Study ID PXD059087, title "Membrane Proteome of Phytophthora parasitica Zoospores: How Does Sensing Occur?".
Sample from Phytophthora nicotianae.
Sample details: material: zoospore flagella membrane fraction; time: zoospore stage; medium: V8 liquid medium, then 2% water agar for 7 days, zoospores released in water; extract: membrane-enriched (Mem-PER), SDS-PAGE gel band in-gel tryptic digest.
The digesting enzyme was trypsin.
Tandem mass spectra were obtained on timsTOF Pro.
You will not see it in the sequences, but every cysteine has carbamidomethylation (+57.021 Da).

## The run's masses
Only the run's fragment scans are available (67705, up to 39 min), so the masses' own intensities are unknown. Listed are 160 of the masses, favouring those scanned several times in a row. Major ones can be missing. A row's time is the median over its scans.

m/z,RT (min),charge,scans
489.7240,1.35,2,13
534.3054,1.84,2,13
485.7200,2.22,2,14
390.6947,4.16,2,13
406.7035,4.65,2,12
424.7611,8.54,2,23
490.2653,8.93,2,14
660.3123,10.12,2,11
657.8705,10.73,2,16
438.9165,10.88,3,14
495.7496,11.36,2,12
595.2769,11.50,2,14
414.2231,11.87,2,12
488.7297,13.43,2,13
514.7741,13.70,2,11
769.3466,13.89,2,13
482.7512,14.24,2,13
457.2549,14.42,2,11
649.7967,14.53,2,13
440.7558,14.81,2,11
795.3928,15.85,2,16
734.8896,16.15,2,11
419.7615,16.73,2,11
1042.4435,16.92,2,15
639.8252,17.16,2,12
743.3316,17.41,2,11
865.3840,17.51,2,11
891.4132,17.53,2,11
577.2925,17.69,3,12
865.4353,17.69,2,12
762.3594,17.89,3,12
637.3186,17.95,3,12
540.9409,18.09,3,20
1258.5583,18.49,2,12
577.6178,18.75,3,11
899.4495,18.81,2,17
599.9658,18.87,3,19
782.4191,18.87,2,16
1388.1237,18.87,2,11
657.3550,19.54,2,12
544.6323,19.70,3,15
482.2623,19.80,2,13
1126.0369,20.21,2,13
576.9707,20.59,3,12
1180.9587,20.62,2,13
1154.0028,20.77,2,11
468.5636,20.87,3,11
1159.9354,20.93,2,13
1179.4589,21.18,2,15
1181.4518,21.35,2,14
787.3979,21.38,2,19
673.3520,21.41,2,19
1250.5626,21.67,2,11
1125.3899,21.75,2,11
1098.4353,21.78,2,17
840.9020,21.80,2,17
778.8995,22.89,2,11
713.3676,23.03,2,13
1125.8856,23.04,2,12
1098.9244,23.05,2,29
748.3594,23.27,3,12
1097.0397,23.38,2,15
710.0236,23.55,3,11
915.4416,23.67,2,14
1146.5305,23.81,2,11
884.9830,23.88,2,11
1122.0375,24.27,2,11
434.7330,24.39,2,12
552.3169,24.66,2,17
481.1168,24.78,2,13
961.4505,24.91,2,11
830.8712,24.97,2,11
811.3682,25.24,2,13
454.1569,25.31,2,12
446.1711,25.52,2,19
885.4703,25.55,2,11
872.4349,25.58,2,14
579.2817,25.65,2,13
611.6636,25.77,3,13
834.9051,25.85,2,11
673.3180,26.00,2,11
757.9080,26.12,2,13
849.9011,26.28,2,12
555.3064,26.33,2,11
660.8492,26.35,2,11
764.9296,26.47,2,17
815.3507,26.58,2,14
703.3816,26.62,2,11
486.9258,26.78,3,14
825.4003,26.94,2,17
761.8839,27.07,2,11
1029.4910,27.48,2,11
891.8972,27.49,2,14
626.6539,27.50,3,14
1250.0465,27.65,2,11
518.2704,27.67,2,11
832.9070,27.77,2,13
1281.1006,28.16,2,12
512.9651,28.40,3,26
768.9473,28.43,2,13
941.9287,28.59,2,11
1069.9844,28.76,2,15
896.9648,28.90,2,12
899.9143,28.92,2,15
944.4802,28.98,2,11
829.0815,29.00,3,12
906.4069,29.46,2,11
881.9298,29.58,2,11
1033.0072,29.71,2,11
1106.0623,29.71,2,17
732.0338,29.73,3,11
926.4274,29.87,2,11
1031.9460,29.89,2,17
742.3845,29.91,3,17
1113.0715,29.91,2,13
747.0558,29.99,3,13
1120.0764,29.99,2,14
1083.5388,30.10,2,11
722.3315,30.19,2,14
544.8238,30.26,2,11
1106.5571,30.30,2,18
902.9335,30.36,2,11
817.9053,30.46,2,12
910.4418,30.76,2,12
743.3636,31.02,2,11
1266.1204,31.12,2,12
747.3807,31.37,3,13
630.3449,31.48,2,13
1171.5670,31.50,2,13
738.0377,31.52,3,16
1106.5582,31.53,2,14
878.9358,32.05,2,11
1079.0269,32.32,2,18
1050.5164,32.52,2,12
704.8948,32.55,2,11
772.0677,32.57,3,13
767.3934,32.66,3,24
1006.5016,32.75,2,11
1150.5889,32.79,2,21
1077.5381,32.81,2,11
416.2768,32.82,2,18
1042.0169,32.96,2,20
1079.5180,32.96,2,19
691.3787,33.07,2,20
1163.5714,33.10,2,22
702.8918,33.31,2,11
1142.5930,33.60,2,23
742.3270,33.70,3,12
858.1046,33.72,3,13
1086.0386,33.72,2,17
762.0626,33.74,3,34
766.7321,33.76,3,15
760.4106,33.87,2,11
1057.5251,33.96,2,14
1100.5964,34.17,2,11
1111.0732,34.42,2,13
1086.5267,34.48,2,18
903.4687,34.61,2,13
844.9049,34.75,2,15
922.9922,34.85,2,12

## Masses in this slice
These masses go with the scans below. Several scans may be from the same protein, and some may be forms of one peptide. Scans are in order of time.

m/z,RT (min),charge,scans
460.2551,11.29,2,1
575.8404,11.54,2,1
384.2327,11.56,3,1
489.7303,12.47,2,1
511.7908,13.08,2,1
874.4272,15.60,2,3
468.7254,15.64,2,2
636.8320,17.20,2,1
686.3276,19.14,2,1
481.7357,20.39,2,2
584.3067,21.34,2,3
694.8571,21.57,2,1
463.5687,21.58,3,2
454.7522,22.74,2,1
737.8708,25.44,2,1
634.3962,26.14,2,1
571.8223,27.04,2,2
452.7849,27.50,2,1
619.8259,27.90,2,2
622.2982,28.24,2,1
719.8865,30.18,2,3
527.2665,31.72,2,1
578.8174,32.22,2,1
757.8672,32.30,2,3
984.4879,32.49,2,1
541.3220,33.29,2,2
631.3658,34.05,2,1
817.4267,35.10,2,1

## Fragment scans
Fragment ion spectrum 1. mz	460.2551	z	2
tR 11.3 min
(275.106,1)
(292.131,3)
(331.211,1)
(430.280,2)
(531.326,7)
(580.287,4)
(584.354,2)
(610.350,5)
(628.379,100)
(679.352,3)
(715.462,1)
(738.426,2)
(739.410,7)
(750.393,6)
Rank 1: YQPTVGVR
Match probability: 99%
Peak assignments: 275.106 is b2-NH3; 292.131 is b2; 331.211 is y3; 430.280 is y4; 531.326 is y5; 628.379 is y6; 738.426 is y7-H2O; 739.410 is y7-NH3

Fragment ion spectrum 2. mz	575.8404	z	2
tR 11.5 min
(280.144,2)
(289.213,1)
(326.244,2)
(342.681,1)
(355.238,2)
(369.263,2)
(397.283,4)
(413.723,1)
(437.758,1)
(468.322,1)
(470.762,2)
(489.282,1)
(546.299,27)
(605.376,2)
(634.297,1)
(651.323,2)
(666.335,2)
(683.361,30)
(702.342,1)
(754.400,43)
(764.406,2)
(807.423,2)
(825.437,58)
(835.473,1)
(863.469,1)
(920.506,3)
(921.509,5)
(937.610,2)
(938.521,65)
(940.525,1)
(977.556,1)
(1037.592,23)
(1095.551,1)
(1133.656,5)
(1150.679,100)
Rank 1: IVIAAHGNSLR
Match probability: 99%
Peak assignments: 280.144 is AAH internal; 326.244 is b3; 355.238 is VIAA internal; 397.283 is b4; 468.322 is b5; 489.282 is y4; 546.299 is y5; 605.376 is b6; 666.335 is y6-NH3; 683.361 is y6; 754.400 is y7; 807.423 is y8-H2O; 825.437 is y8; 863.469 is b9; 920.506 is y9-H2O; 938.521 is y9; 1037.592 is y10; 1150.679 is precursor

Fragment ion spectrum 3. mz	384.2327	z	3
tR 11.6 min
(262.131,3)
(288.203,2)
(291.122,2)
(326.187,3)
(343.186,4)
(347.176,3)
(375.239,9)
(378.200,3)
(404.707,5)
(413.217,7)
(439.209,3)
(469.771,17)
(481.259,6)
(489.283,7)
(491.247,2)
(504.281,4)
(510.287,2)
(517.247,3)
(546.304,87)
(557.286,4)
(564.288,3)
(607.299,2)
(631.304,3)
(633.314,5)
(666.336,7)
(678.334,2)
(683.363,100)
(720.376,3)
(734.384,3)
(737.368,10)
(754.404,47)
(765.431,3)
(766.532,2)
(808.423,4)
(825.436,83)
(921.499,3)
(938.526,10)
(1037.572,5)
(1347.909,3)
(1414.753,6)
Same neutral mass as scan 2, at another charge and at about the same time. The peaks in common include that scan's y4, y5, y6, y7, y8 and y9.
Rank 1: IVIAAHGNSLR
Match probability: 98%
Peak assignments: 288.203 is y2; 375.239 is y3; 404.707 is y8-NH3++; 413.217 is y8++; 469.771 is y9++; 489.283 is y4; 510.287 is y10-H2O++; 546.304 is y5; 666.336 is y6-NH3; 683.363 is y6; 737.368 is y7-NH3; 754.404 is y7; 808.423 is y8-NH3; 825.436 is y8; 921.499 is y9-NH3; 938.526 is y9

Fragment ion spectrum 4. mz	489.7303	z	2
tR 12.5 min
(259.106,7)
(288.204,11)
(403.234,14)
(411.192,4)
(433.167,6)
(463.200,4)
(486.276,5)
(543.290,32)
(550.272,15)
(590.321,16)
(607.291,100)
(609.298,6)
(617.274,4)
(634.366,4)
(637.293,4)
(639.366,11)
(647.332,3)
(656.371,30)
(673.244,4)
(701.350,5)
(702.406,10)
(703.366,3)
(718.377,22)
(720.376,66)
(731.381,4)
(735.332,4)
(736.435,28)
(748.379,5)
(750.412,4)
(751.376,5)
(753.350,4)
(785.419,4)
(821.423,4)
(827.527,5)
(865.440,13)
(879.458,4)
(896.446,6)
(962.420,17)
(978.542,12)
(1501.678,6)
Rank 1: EELGM(ox)DIR
Match probability: 99%
Peak assignments: 288.204 is y2; 403.234 is y3; 411.192 is b4-H2O; 543.290 is y5-CH4SO; 550.272 is y4; 607.291 is y5; 673.244 is b6-H2O; 720.376 is y6; 785.419 is y7-CH4SO

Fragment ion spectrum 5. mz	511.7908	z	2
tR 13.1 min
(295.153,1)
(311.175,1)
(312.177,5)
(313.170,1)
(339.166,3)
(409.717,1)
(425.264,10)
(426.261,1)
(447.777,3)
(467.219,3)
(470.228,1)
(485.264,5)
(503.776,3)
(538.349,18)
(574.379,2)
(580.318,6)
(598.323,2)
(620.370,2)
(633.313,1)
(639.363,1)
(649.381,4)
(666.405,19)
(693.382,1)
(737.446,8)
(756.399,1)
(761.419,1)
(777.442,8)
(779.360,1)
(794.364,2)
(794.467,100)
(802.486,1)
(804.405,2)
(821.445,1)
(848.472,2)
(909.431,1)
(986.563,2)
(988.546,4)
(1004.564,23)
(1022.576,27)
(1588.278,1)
Rank 1: EVGAQLLHR
Match probability: 99%
Peak assignments: 295.153 is y2-NH3; 312.177 is y2; 339.166 is b4-H2O; 425.264 is y3; 538.349 is y4; 580.318 is b6-H2O; 598.323 is b6; 649.381 is y5-NH3; 666.405 is y5; 737.446 is y6; 777.442 is y7-NH3; 794.467 is y7; 848.472 is b8; 1022.576 is precursor

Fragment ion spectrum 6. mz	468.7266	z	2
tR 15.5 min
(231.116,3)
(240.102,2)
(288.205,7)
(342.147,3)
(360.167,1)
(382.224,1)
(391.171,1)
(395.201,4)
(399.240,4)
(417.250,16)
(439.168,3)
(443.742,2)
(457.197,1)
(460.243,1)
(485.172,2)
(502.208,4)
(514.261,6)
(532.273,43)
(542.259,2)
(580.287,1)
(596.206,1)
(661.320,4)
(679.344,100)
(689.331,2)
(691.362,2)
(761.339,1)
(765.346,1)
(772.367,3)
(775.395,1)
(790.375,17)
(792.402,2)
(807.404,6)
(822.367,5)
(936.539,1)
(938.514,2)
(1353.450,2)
Rank 1: EQFDELR
Match probability: 99%
Peak assignments: 240.102 is b2-H2O; 288.205 is y2; 395.201 is y6-H2O++; 399.240 is y3-H2O; 417.250 is y3; 514.261 is y4-H2O; 532.273 is y4; 679.344 is y5; 790.375 is y6-NH3; 807.404 is y6

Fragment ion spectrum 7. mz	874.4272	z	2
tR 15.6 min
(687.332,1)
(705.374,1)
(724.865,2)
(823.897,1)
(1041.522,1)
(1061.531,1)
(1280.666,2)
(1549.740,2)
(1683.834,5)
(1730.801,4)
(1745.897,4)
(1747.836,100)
Rank 1: TPQM(ox)NVEENSLNTVR
Match probability: 60%
Peak assignments: 823.897 is y14++; 1061.531 is y9; 1549.740 is y13; 1747.836 is precursor

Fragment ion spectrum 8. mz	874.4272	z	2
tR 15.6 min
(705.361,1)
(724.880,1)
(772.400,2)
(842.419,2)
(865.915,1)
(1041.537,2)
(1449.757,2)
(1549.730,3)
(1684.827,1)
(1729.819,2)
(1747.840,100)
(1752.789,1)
Rank 1: TPQM(ox)NVEENSLNTVR
Match probability: 60%
Peak assignments: 842.419 is precursor-CH4SO++; 865.915 is precursor-NH3++; 1549.730 is y13

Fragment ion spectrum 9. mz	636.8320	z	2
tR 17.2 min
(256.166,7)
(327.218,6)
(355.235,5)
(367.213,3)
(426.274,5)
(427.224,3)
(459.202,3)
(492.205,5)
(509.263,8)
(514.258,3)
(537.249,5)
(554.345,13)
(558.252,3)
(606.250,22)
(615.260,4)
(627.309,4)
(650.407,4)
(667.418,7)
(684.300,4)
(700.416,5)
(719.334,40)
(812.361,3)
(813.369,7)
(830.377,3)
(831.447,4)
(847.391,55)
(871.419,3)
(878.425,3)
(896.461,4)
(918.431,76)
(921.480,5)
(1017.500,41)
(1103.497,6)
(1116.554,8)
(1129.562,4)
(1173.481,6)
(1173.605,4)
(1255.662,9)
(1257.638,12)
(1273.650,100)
Rank 1: VGVVAQLNDSDR
Match probability: 99%
Peak assignments: 256.166 is b3; 355.235 is b4; 426.274 is b5; 492.205 is y4; 606.250 is y5; 667.418 is b7; 719.334 is y6; 830.377 is y7-NH3; 847.391 is y7; 918.431 is y8; 1017.500 is y9; 1116.554 is y10; 1173.605 is y11

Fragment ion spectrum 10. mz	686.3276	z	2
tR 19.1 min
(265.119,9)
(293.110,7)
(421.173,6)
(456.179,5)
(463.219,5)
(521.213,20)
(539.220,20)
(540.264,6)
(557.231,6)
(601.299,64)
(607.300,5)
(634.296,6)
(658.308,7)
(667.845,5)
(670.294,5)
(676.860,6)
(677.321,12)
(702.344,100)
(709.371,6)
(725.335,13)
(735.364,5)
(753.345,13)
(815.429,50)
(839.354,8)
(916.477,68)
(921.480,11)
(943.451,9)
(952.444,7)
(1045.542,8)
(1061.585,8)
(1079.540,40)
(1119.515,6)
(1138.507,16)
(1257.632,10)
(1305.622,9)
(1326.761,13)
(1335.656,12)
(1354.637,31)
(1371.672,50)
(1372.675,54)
Rank 1: EYYTITPAEER
Match probability: 99%
Peak assignments: 265.119 is a2; 456.179 is b3; 539.220 is b4-H2O; 557.231 is b4; 601.299 is y5; 677.321 is precursor-H2O++; 702.344 is y6; 753.345 is b6-H2O; 815.429 is y7; 916.477 is y8; 1079.540 is y9

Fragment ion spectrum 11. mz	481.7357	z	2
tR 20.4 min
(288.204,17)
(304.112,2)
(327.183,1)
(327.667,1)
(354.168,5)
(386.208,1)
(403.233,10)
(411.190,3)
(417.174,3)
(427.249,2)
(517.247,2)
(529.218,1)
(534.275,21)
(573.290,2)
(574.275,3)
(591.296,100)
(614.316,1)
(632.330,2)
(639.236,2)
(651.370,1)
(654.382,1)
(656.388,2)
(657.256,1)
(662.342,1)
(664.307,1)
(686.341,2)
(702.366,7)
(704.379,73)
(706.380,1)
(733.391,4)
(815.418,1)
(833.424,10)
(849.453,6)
Against scan 4, the neutral mass is about 15.99 Da lighter. Recurring here: scan 4's y2 and y3. Shifted by that mass: that scan's y4 to 534.275, y5 to 591.296, y6 to 704.379.
Rank 1: EELGMDIR
Match probability: 99%
Peak assignments: 288.204 is y2; 354.168 is b3-H2O; 386.208 is y3-NH3; 403.233 is y3; 411.190 is b4-H2O; 517.247 is y4-NH3; 534.275 is y4; 573.290 is y5-H2O; 574.275 is y5-NH3; 591.296 is y5; 657.256 is b6-H2O; 704.379 is y6; 815.418 is y7-H2O; 833.424 is y7

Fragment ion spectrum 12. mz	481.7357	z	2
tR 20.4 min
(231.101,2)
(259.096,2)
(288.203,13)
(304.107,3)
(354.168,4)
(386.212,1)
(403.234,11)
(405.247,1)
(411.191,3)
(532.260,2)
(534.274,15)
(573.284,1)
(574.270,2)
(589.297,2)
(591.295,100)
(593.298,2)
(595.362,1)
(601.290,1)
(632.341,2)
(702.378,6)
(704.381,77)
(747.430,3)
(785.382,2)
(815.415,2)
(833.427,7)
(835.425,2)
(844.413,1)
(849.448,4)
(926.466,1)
The same precursor as scan 11 and at about the same time. Recurring here: that scan's y2, y3, y4, y5, y6 and y7.
Rank 1: EELGMDIR
Match probability: 99%
Peak assignments: 231.101 is a2; 259.096 is b2; 288.203 is y2; 354.168 is b3-H2O; 386.212 is y3-NH3; 403.234 is y3; 411.191 is b4-H2O; 534.274 is y4; 573.284 is y5-H2O; 574.270 is y5-NH3; 591.295 is y5; 704.381 is y6; 815.415 is y7-H2O; 833.427 is y7

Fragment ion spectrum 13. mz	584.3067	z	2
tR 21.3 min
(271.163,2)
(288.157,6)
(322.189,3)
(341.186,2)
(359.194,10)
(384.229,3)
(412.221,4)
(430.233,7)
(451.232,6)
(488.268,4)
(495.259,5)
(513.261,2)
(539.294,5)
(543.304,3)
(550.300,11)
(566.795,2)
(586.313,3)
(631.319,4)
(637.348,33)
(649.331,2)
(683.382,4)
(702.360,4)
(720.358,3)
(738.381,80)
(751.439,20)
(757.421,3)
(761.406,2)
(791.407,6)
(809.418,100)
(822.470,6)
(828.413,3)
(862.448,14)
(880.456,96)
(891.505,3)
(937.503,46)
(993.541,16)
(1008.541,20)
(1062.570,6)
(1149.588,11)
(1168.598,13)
Rank 1: SSLAATSVEFR
Match probability: 99%
Peak assignments: 288.157 is b3; 322.189 is y2; 341.186 is b4-H2O; 359.194 is b4; 412.221 is b5-H2O; 430.233 is b5; 451.232 is y3; 488.268 is y9-H2O++; 550.300 is y4; 738.381 is y6; 791.407 is y7-H2O; 809.418 is y7; 828.413 is b9-H2O; 862.448 is y8-H2O; 880.456 is y8; 993.541 is y9; 1062.570 is y10-H2O

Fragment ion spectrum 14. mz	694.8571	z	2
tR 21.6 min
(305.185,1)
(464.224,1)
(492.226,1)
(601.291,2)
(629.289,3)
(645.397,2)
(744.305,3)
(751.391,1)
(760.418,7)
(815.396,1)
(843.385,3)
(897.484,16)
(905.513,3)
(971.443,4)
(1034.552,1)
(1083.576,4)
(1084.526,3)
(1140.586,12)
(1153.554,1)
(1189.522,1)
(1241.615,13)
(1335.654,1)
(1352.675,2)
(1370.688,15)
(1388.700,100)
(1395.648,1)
Rank 1: FTGWHDVQLSAK
Match probability: 99%
Peak assignments: 305.185 is y3; 492.226 is b4; 601.291 is a5; 629.289 is b5; 645.397 is y6; 744.305 is b6; 760.418 is y7; 843.385 is b7; 897.484 is y8; 971.443 is b8; 1083.576 is y9; 1084.526 is b9; 1140.586 is y10; 1153.554 is b10-H2O; 1388.700 is precursor

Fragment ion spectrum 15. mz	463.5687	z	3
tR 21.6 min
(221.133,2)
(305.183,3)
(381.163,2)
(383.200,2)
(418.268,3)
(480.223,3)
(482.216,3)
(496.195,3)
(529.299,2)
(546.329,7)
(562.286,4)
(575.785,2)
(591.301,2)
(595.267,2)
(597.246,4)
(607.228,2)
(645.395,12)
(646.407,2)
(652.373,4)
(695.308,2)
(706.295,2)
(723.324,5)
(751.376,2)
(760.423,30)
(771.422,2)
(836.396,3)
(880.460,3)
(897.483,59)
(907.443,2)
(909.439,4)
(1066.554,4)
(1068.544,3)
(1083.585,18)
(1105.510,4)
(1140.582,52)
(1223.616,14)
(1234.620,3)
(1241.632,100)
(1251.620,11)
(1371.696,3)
Same neutral mass as scan 14, in a different charge state and at about the same time. Shared peaks include that scan's y3, y6, y7, y8 and y10.
Rank 1: FTGWHDVQLSAK
Match probability: 99%
Peak assignments: 305.183 is y3; 418.268 is y4; 480.223 is HDVQ internal; 482.216 is TGWH internal; 496.195 is GWHD internal; 529.299 is y5-NH3; 546.329 is y5; 562.286 is y10-NH3++; 645.395 is y6; 760.423 is y7; 880.460 is y8-NH3; 897.483 is y8; 1140.582 is y10; 1223.616 is y11-H2O; 1241.632 is y11

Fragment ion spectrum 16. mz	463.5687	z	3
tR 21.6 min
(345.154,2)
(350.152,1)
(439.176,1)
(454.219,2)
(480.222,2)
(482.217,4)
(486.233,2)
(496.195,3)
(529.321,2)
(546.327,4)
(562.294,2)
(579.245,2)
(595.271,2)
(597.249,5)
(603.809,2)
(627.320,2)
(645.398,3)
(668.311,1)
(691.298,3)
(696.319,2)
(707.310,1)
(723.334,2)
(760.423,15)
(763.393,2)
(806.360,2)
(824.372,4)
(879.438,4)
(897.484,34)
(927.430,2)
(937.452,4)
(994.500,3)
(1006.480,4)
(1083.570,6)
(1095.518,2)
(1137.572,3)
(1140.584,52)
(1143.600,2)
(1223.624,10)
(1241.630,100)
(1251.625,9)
Same precursor as scan 15 and at about the same time. Recurring here: scan 15's y5, y6, y7, y8, y10 and y11.
Rank 1: FTGWHDVQLSAK
Match probability: 99%
Peak assignments: 439.176 is WHD internal; 480.222 is HDVQ internal; 482.217 is TGWH internal; 496.195 is GWHD internal; 546.327 is y5; 645.398 is y6; 760.423 is y7; 897.484 is y8; 1083.570 is y9; 1140.584 is y10; 1223.624 is y11-H2O; 1241.630 is y11

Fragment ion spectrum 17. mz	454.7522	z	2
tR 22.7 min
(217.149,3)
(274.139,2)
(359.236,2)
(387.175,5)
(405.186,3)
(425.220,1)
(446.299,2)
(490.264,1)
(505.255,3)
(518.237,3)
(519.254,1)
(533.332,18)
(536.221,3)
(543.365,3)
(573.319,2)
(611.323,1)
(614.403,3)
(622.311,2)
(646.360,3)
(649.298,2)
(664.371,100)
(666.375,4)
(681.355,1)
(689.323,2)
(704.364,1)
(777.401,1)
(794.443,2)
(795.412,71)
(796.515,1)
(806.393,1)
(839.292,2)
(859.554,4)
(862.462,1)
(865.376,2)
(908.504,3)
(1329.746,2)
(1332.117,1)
Rank 1: IMMSSVLK
Match probability: 99%
Peak assignments: 274.139 is SSV internal; 446.299 is y4; 533.332 is y5; 646.360 is y6-H2O; 664.371 is y6; 777.401 is y7-H2O; 795.412 is y7

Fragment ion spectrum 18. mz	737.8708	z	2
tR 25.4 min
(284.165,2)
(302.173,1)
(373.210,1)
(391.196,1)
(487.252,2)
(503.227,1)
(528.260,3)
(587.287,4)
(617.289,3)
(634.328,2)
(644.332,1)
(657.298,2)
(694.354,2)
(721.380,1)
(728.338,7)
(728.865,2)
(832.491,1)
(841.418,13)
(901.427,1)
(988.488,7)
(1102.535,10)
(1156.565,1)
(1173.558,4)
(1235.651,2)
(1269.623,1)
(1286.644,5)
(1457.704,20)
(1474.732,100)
Rank 1: STIANFLAEHTDR
Match probability: 99%
Peak assignments: 284.165 is b3-H2O; 302.173 is b3; 373.210 is b4; 391.196 is y3; 487.252 is b5; 528.260 is y4; 587.287 is y10++; 617.289 is b6-NH3; 634.328 is b6; 657.298 is y5; 694.354 is y12++; 728.338 is y6; 728.865 is precursor-H2O++; 841.418 is y7; 988.488 is y8; 1102.535 is y9; 1173.558 is y10; 1269.623 is y11-NH3; 1286.644 is y11; 1474.732 is precursor

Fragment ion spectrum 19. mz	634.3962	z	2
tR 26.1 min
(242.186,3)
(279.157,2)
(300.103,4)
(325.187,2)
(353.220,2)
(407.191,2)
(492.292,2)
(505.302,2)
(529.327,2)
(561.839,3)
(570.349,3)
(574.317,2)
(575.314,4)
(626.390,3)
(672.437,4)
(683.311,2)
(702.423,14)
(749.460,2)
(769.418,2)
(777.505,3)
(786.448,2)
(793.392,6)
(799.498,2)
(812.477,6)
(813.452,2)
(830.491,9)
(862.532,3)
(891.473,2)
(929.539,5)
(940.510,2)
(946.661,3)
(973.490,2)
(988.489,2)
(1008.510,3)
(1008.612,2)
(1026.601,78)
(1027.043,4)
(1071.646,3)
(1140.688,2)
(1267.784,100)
Rank 1: KLPVQPILTMK
Match probability: 99%
Peak assignments: 242.186 is b2; 325.187 is PVQ internal; 492.292 is y4; 561.839 is y10-NH3++; 570.349 is y10++; 702.423 is y6; 812.477 is y7-H2O; 813.452 is y7-NH3; 830.491 is y7; 929.539 is y8; 1026.601 is y9; 1267.784 is precursor

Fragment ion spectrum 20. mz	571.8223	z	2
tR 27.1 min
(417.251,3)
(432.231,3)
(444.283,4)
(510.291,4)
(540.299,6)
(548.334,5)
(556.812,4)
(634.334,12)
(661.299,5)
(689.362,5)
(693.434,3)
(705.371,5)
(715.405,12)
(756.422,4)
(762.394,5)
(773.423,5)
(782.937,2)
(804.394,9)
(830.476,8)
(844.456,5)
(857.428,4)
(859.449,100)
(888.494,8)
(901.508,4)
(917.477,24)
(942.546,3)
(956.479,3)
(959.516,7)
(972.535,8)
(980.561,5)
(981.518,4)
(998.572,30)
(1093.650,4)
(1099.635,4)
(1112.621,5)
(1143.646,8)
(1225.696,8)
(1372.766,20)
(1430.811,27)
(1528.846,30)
Rank 1: GIIPGAPQSFR
Match probability: 99%
Peak assignments: 634.334 is y5; 705.371 is y6; 762.394 is y7; 859.449 is y8; 972.535 is y9
Likely interfering peptide: LAVGFLNPANSGKPSIK (3+), giving 444.283 is y4; 830.476 is y8; 998.572 is y10; 1225.696 is y12; 1372.766 is y13

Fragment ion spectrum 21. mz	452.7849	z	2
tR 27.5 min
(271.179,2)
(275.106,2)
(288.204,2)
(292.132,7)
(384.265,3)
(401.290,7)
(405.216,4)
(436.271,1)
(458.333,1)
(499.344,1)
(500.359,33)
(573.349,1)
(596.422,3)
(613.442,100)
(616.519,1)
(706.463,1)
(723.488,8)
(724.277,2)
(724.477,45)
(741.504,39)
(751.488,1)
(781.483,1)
Rank 1: YQIVLIR
Match probability: 99%
Peak assignments: 271.179 is y2-NH3; 275.106 is b2-NH3; 288.204 is y2; 292.132 is b2; 384.265 is y3-NH3; 401.290 is y3; 405.216 is b3; 500.359 is y4; 596.422 is y5-NH3; 613.442 is y5; 724.477 is y6-NH3; 741.504 is y6

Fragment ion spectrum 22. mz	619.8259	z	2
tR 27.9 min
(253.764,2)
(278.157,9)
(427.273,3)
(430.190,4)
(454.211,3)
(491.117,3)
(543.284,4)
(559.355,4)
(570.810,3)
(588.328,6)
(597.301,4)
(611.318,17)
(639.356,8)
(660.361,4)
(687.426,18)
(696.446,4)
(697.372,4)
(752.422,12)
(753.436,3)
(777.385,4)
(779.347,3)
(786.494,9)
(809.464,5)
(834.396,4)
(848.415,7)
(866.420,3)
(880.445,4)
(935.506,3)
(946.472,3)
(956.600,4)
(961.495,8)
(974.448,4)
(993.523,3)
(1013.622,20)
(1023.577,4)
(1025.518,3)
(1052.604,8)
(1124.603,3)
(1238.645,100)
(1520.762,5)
Rank 1: DADKLSFAIMK
Match probability: 99%
Peak assignments: 278.157 is y2; 430.190 is b4; 543.284 is b5; 611.318 is precursor-NH3++; 777.385 is b7; 809.464 is y7; 848.415 is b8; 961.495 is b9; 1052.604 is y9; 1238.645 is precursor

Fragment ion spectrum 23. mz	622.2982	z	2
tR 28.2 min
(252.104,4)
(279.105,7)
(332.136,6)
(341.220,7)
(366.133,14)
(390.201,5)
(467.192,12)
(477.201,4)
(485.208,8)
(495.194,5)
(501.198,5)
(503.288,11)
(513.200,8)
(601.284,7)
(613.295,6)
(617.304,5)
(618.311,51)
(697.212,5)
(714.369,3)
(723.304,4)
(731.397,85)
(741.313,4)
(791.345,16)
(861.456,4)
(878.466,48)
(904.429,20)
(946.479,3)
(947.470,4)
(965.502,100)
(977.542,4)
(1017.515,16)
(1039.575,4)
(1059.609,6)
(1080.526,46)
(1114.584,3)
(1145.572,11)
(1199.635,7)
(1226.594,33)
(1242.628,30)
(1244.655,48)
Rank 1: YDSFIDLQDK
Match probability: 99%
Peak assignments: 366.133 is b3; 390.201 is y3; 485.208 is a4; 495.194 is b4-H2O; 503.288 is y4; 513.200 is b4; 601.284 is y5-NH3; 613.295 is precursor-H2O++; 618.311 is y5; 714.369 is y6-NH3; 723.304 is b6-H2O; 731.397 is y6; 741.313 is b6; 878.466 is y7; 965.502 is y8; 1080.526 is y9

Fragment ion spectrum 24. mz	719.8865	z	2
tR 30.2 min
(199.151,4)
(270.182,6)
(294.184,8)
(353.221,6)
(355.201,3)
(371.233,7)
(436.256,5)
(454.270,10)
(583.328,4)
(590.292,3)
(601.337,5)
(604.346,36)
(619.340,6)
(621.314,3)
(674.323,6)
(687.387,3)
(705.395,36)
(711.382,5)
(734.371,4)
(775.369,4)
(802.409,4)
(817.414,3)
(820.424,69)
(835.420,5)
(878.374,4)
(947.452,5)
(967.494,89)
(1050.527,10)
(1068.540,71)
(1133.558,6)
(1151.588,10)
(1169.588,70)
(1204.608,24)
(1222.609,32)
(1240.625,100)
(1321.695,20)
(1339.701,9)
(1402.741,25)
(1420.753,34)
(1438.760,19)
Rank 1: VVATTFDTPNVFK
Match probability: 99%
Peak assignments: 270.182 is b3; 294.184 is y2; 353.221 is b4-H2O; 371.233 is b4; 454.270 is b5-H2O; 601.337 is b6-H2O; 604.346 is y5; 619.340 is b6; 687.387 is y6-H2O; 705.395 is y6; 711.382 is precursor-NH3++; 734.371 is b7; 802.409 is y7-H2O; 817.414 is b8-H2O; 820.424 is y7; 835.420 is b8; 967.494 is y8; 1050.527 is y9-H2O; 1068.540 is y9; 1151.588 is y10-H2O; 1169.588 is y10; 1222.609 is y11-H2O; 1240.625 is y11; 1321.695 is y12-H2O; 1339.701 is y12; 1438.760 is precursor

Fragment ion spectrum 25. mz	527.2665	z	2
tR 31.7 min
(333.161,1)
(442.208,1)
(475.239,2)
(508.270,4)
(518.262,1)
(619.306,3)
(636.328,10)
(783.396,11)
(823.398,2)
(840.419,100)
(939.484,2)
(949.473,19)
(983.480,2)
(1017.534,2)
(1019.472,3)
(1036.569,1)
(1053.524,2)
Rank 1: NVGFQFWR
Match probability: 99%
Peak assignments: 508.270 is y3; 518.262 is precursor-H2O++; 619.306 is y4-NH3; 636.328 is y4; 783.396 is y5; 823.398 is y6-NH3; 840.419 is y6; 939.484 is y7; 1053.524 is precursor

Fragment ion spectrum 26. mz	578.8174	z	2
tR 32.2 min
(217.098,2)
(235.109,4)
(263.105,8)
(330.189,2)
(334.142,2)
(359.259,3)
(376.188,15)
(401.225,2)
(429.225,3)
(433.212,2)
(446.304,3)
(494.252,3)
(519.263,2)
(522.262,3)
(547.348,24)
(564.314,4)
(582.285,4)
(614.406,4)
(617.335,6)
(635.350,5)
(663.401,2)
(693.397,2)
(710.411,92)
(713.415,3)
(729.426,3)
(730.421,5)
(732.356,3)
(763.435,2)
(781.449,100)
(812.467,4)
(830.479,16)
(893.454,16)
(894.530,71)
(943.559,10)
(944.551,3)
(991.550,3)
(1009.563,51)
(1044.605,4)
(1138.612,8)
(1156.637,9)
Rank 1: FDLAYTSVLK
Match probability: 99%
Peak assignments: 235.109 is a2; 263.105 is b2; 376.188 is b3; 446.304 is y4; 547.348 is y5; 710.411 is y6; 763.435 is y7-H2O; 781.449 is y7; 894.530 is y8; 991.550 is y9-H2O; 1009.563 is y9; 1156.637 is precursor
Likely interfering peptide: LTITDGLGVIR (2+), giving 729.426 is y7; 830.479 is y8; 943.559 is y9; 1044.605 is y10

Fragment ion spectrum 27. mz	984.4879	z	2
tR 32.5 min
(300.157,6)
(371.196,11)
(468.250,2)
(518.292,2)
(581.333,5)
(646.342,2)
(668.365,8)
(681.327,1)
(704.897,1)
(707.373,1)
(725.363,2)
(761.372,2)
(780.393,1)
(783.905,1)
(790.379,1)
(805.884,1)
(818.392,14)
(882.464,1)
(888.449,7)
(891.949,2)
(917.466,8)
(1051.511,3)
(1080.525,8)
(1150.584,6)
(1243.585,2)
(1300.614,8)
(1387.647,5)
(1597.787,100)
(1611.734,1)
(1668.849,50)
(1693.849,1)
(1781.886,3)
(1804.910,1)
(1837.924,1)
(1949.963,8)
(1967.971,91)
Rank 1: DAIAPLSGYYVGDQEEIK
Match probability: 99%
Peak assignments: 300.157 is b3; 371.196 is b4; 468.250 is b5; 518.292 is y4; 581.333 is b6; 646.342 is y5; 668.365 is b7; 681.327 is PLSGYY internal; 707.373 is b8-H2O; 761.372 is y6; 790.379 is y14-H2O++; 818.392 is y7; 882.464 is y16-H2O++; 888.449 is b9; 917.466 is y8; 1051.511 is b10; 1080.525 is y9; 1150.584 is b11; 1243.585 is y10; 1300.614 is y11; 1387.647 is y12; 1597.787 is y14; 1781.886 is y16; 1967.971 is precursor

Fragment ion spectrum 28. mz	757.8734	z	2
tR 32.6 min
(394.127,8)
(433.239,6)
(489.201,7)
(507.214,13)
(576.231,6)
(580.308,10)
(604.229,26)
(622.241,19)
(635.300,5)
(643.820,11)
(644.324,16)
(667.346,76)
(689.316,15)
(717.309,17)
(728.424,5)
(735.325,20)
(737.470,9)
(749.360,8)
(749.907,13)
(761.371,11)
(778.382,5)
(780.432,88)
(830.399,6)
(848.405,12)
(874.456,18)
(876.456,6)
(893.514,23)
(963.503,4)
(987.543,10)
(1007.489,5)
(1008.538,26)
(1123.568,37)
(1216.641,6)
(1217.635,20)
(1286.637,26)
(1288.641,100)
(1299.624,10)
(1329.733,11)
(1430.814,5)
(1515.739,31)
Rank 1: EVYDDILSFQASK
Match probability: 99%
Peak assignments: 394.127 is YDD internal; 433.239 is y4; 489.201 is b4-H2O; 507.214 is b4; 580.308 is y5; 604.229 is b5-H2O; 622.241 is b5; 635.300 is y11-NH3++; 643.820 is y11++; 644.324 is y11++ isotope; 667.346 is y6; 717.309 is b6-H2O; 735.325 is b6; 749.360 is precursor-NH3++; 780.432 is y7; 830.399 is b7-H2O; 848.405 is b7; 893.514 is y8; 1008.538 is y9; 1123.568 is y10; 1286.637 is y11

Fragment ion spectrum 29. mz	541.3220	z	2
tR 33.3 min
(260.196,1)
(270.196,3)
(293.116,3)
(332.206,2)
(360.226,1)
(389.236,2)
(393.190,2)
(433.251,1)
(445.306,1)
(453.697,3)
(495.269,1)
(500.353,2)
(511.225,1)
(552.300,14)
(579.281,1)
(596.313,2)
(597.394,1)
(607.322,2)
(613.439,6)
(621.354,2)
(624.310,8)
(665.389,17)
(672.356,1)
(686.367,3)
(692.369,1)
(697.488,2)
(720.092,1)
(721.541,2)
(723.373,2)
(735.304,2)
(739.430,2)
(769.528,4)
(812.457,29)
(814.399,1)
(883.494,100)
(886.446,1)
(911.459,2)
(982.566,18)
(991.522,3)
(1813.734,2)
Rank 1: VVAFLYELK
Match probability: 99%
Peak assignments: 260.196 is y2; 293.116 is YE internal; 389.236 is y3; 433.251 is y7-H2O++; 552.300 is y4; 665.389 is y5; 812.457 is y6; 883.494 is y7; 982.566 is y8

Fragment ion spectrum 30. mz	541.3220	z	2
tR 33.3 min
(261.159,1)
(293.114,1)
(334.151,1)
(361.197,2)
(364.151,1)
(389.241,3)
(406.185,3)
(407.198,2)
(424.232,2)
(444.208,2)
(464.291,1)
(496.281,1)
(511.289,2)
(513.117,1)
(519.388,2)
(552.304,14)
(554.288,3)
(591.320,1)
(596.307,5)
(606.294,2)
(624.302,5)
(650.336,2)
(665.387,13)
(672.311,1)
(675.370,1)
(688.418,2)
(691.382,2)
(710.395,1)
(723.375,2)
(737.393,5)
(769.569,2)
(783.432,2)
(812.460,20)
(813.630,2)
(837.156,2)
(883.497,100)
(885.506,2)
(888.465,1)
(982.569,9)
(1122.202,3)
The same precursor as scan 29 and at about the same time. The peaks in common include scan 29's y3, y4, y5, y6, y7 and y8.
Rank 1: VVAFLYELK
Match probability: 99%
Peak assignments: 261.159 is FL internal; 293.114 is YE internal; 389.241 is y3; 552.304 is y4; 665.387 is y5; 812.460 is y6; 883.497 is y7; 982.569 is y8

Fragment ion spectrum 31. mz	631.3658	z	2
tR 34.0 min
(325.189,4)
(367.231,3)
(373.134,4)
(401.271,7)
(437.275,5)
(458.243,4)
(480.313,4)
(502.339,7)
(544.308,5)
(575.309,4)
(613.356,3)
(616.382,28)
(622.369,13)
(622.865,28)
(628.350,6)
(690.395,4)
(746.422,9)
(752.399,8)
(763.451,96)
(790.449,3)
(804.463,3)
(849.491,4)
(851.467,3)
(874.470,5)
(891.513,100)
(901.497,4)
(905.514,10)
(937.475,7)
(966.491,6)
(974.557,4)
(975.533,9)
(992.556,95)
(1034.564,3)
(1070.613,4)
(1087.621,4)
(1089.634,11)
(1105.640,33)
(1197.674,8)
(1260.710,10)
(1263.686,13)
Rank 1: GVLTQFNTLLR
Match probability: 99%
Peak assignments: 502.339 is y4; 616.382 is y5; 622.369 is precursor-H2O++; 622.865 is precursor-NH3++; 628.350 is b6-H2O; 746.422 is y6-NH3; 763.451 is y6; 891.513 is y7; 974.557 is y8-H2O; 975.533 is y8-NH3; 992.556 is y8; 1087.621 is b10; 1105.640 is y9

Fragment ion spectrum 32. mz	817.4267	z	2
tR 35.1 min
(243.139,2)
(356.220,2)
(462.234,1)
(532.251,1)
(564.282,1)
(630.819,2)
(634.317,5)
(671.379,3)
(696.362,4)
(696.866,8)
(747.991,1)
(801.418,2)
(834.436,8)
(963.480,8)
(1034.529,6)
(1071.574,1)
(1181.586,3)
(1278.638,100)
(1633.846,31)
Rank 1: ELLPFAESLATTGER
Match probability: 99%
Peak assignments: 356.220 is b3; 462.234 is y4; 630.819 is y12-H2O++; 634.317 is y6; 671.379 is b6; 696.362 is y13++; 834.436 is y8; 963.480 is y9; 1071.574 is b10; 1181.586 is y11; 1278.638 is y12; 1633.846 is precursor

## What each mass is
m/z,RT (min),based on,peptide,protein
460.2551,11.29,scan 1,YQPTVGVR,Uncharacterized protein (W2MYF0)
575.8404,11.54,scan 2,IVIAAHGNSLR,Phosphoglycerate mutase (W2MNP3)
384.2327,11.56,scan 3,IVIAAHGNSLR,Phosphoglycerate mutase (W2MNP3)
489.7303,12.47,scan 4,EELGM(ox)DIR,UDP-glucose:glycoprotein glucosyltransferase (W2MIB0)
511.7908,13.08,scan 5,EVGAQLLHR,UDP-glucose:glycoprotein glucosyltransferase (W2MIB0)
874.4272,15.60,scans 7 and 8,TPQM(ox)NVEENSLNTVR (uncertain),"UDP-glucose:glycoprotein glucosyltransferase (W2MIB0), if the peptide is right"
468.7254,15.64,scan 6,EQFDELR,Vacuolar protein sorting-associated protein 29 (W2NK16)
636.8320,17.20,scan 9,VGVVAQLNDSDR,UDP-glucose:glycoprotein glucosyltransferase (W2MIB0)
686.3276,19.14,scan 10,EYYTITPAEER,phenylalanine--tRNA ligase (W2H0B3)
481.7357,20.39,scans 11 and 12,EELGMDIR,UDP-glucose:glycoprotein glucosyltransferase (W2MIB0)
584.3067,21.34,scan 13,SSLAATSVEFR,UDP-glucose:glycoprotein glucosyltransferase (W2MIB0)
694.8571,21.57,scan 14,FTGWHDVQLSAK,Phosphoglycerate mutase (W2MNP3)
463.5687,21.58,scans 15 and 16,FTGWHDVQLSAK,Phosphoglycerate mutase (W2MNP3)
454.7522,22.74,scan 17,IMMSSVLK,UDP-glucose:glycoprotein glucosyltransferase (W2MIB0)
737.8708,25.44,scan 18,STIANFLAEHTDR,Uncharacterized protein (W2MYF0)
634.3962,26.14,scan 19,KLPVQPILTMK,UDP-glucose:glycoprotein glucosyltransferase (W2MIB0)
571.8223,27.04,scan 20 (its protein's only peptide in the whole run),GIIPGAPQSFR,Major facilitator superfamily (MFS) profile domain-containing protein (W2L4Z3) (rests on one peptide)
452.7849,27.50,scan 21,YQIVLIR,Phosphoglycerate mutase (W2MNP3)
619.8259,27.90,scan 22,DADKLSFAIMK,UDP-glucose:glycoprotein glucosyltransferase (W2MIB0)
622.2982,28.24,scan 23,YDSFIDLQDK,phenylalanine--tRNA ligase (W2H0B3)
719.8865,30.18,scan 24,VVATTFDTPNVFK,Uncharacterized protein (W2MYF0)
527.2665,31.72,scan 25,NVGFQFWR,UDP-glucose:glycoprotein glucosyltransferase (W2MIB0)
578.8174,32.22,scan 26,FDLAYTSVLK,Phosphoglycerate mutase (W2MNP3)
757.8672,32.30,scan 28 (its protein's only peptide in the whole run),EVYDDILSFQASK,Copper transport protein (W2J8T4) (rests on one peptide)
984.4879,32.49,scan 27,DAIAPLSGYYVGDQEEIK,Phosphoglycerate mutase (W2MNP3)
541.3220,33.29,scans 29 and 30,VVAFLYELK,Vacuolar protein sorting-associated protein 29 (W2NK16)
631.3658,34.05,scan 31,GVLTQFNTLLR,UDP-glucose:glycoprotein glucosyltransferase (W2MIB0)
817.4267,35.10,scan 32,ELLPFAESLATTGER,Phosphoglycerate mutase (W2MNP3)

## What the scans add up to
- Scans 1, 18 and 24: 3 peptides of Uncharacterized protein (L914_12923, W2MYF0). These scans cover residues 17-29, 36-43 and 140-152 of its 170 residues.
- Scans 2, 3, 14, 15, 16, 21, 26, 27 and 32: 6 peptides of Phosphoglycerate mutase (L914_16306, W2MNP3). These scans cover residues 19-25, 37-48, 67-76, 161-175, 194-204 and 244-261 of its 274 residues.
- Scans 4, 5, 9, 11, 12, 13, 17, 19, 22, 25 and 31: 9 peptides of UDP-glucose:glycoprotein glucosyltransferase (L914_17161, W2MIB0). These scans cover residues 851-862, 947-957, 1029-1039, 1132-1153, 1224-1232, 1394-1401, 1429-1436 and 1511-1518 of its 1657 residues. Scans 7 and 8 may belong here too.
- Scans 6, 29 and 30: 2 peptides of Vacuolar protein sorting-associated protein 29 (L914_07151, W2NK16). These scans cover residues 69-75 and 185-193 of its 208 residues.
- Scans 10 and 23: 2 peptides of phenylalanine--tRNA ligase (L914_07614, W2H0B3). These scans cover residues 138-147 and 551-561 of its 614 residues.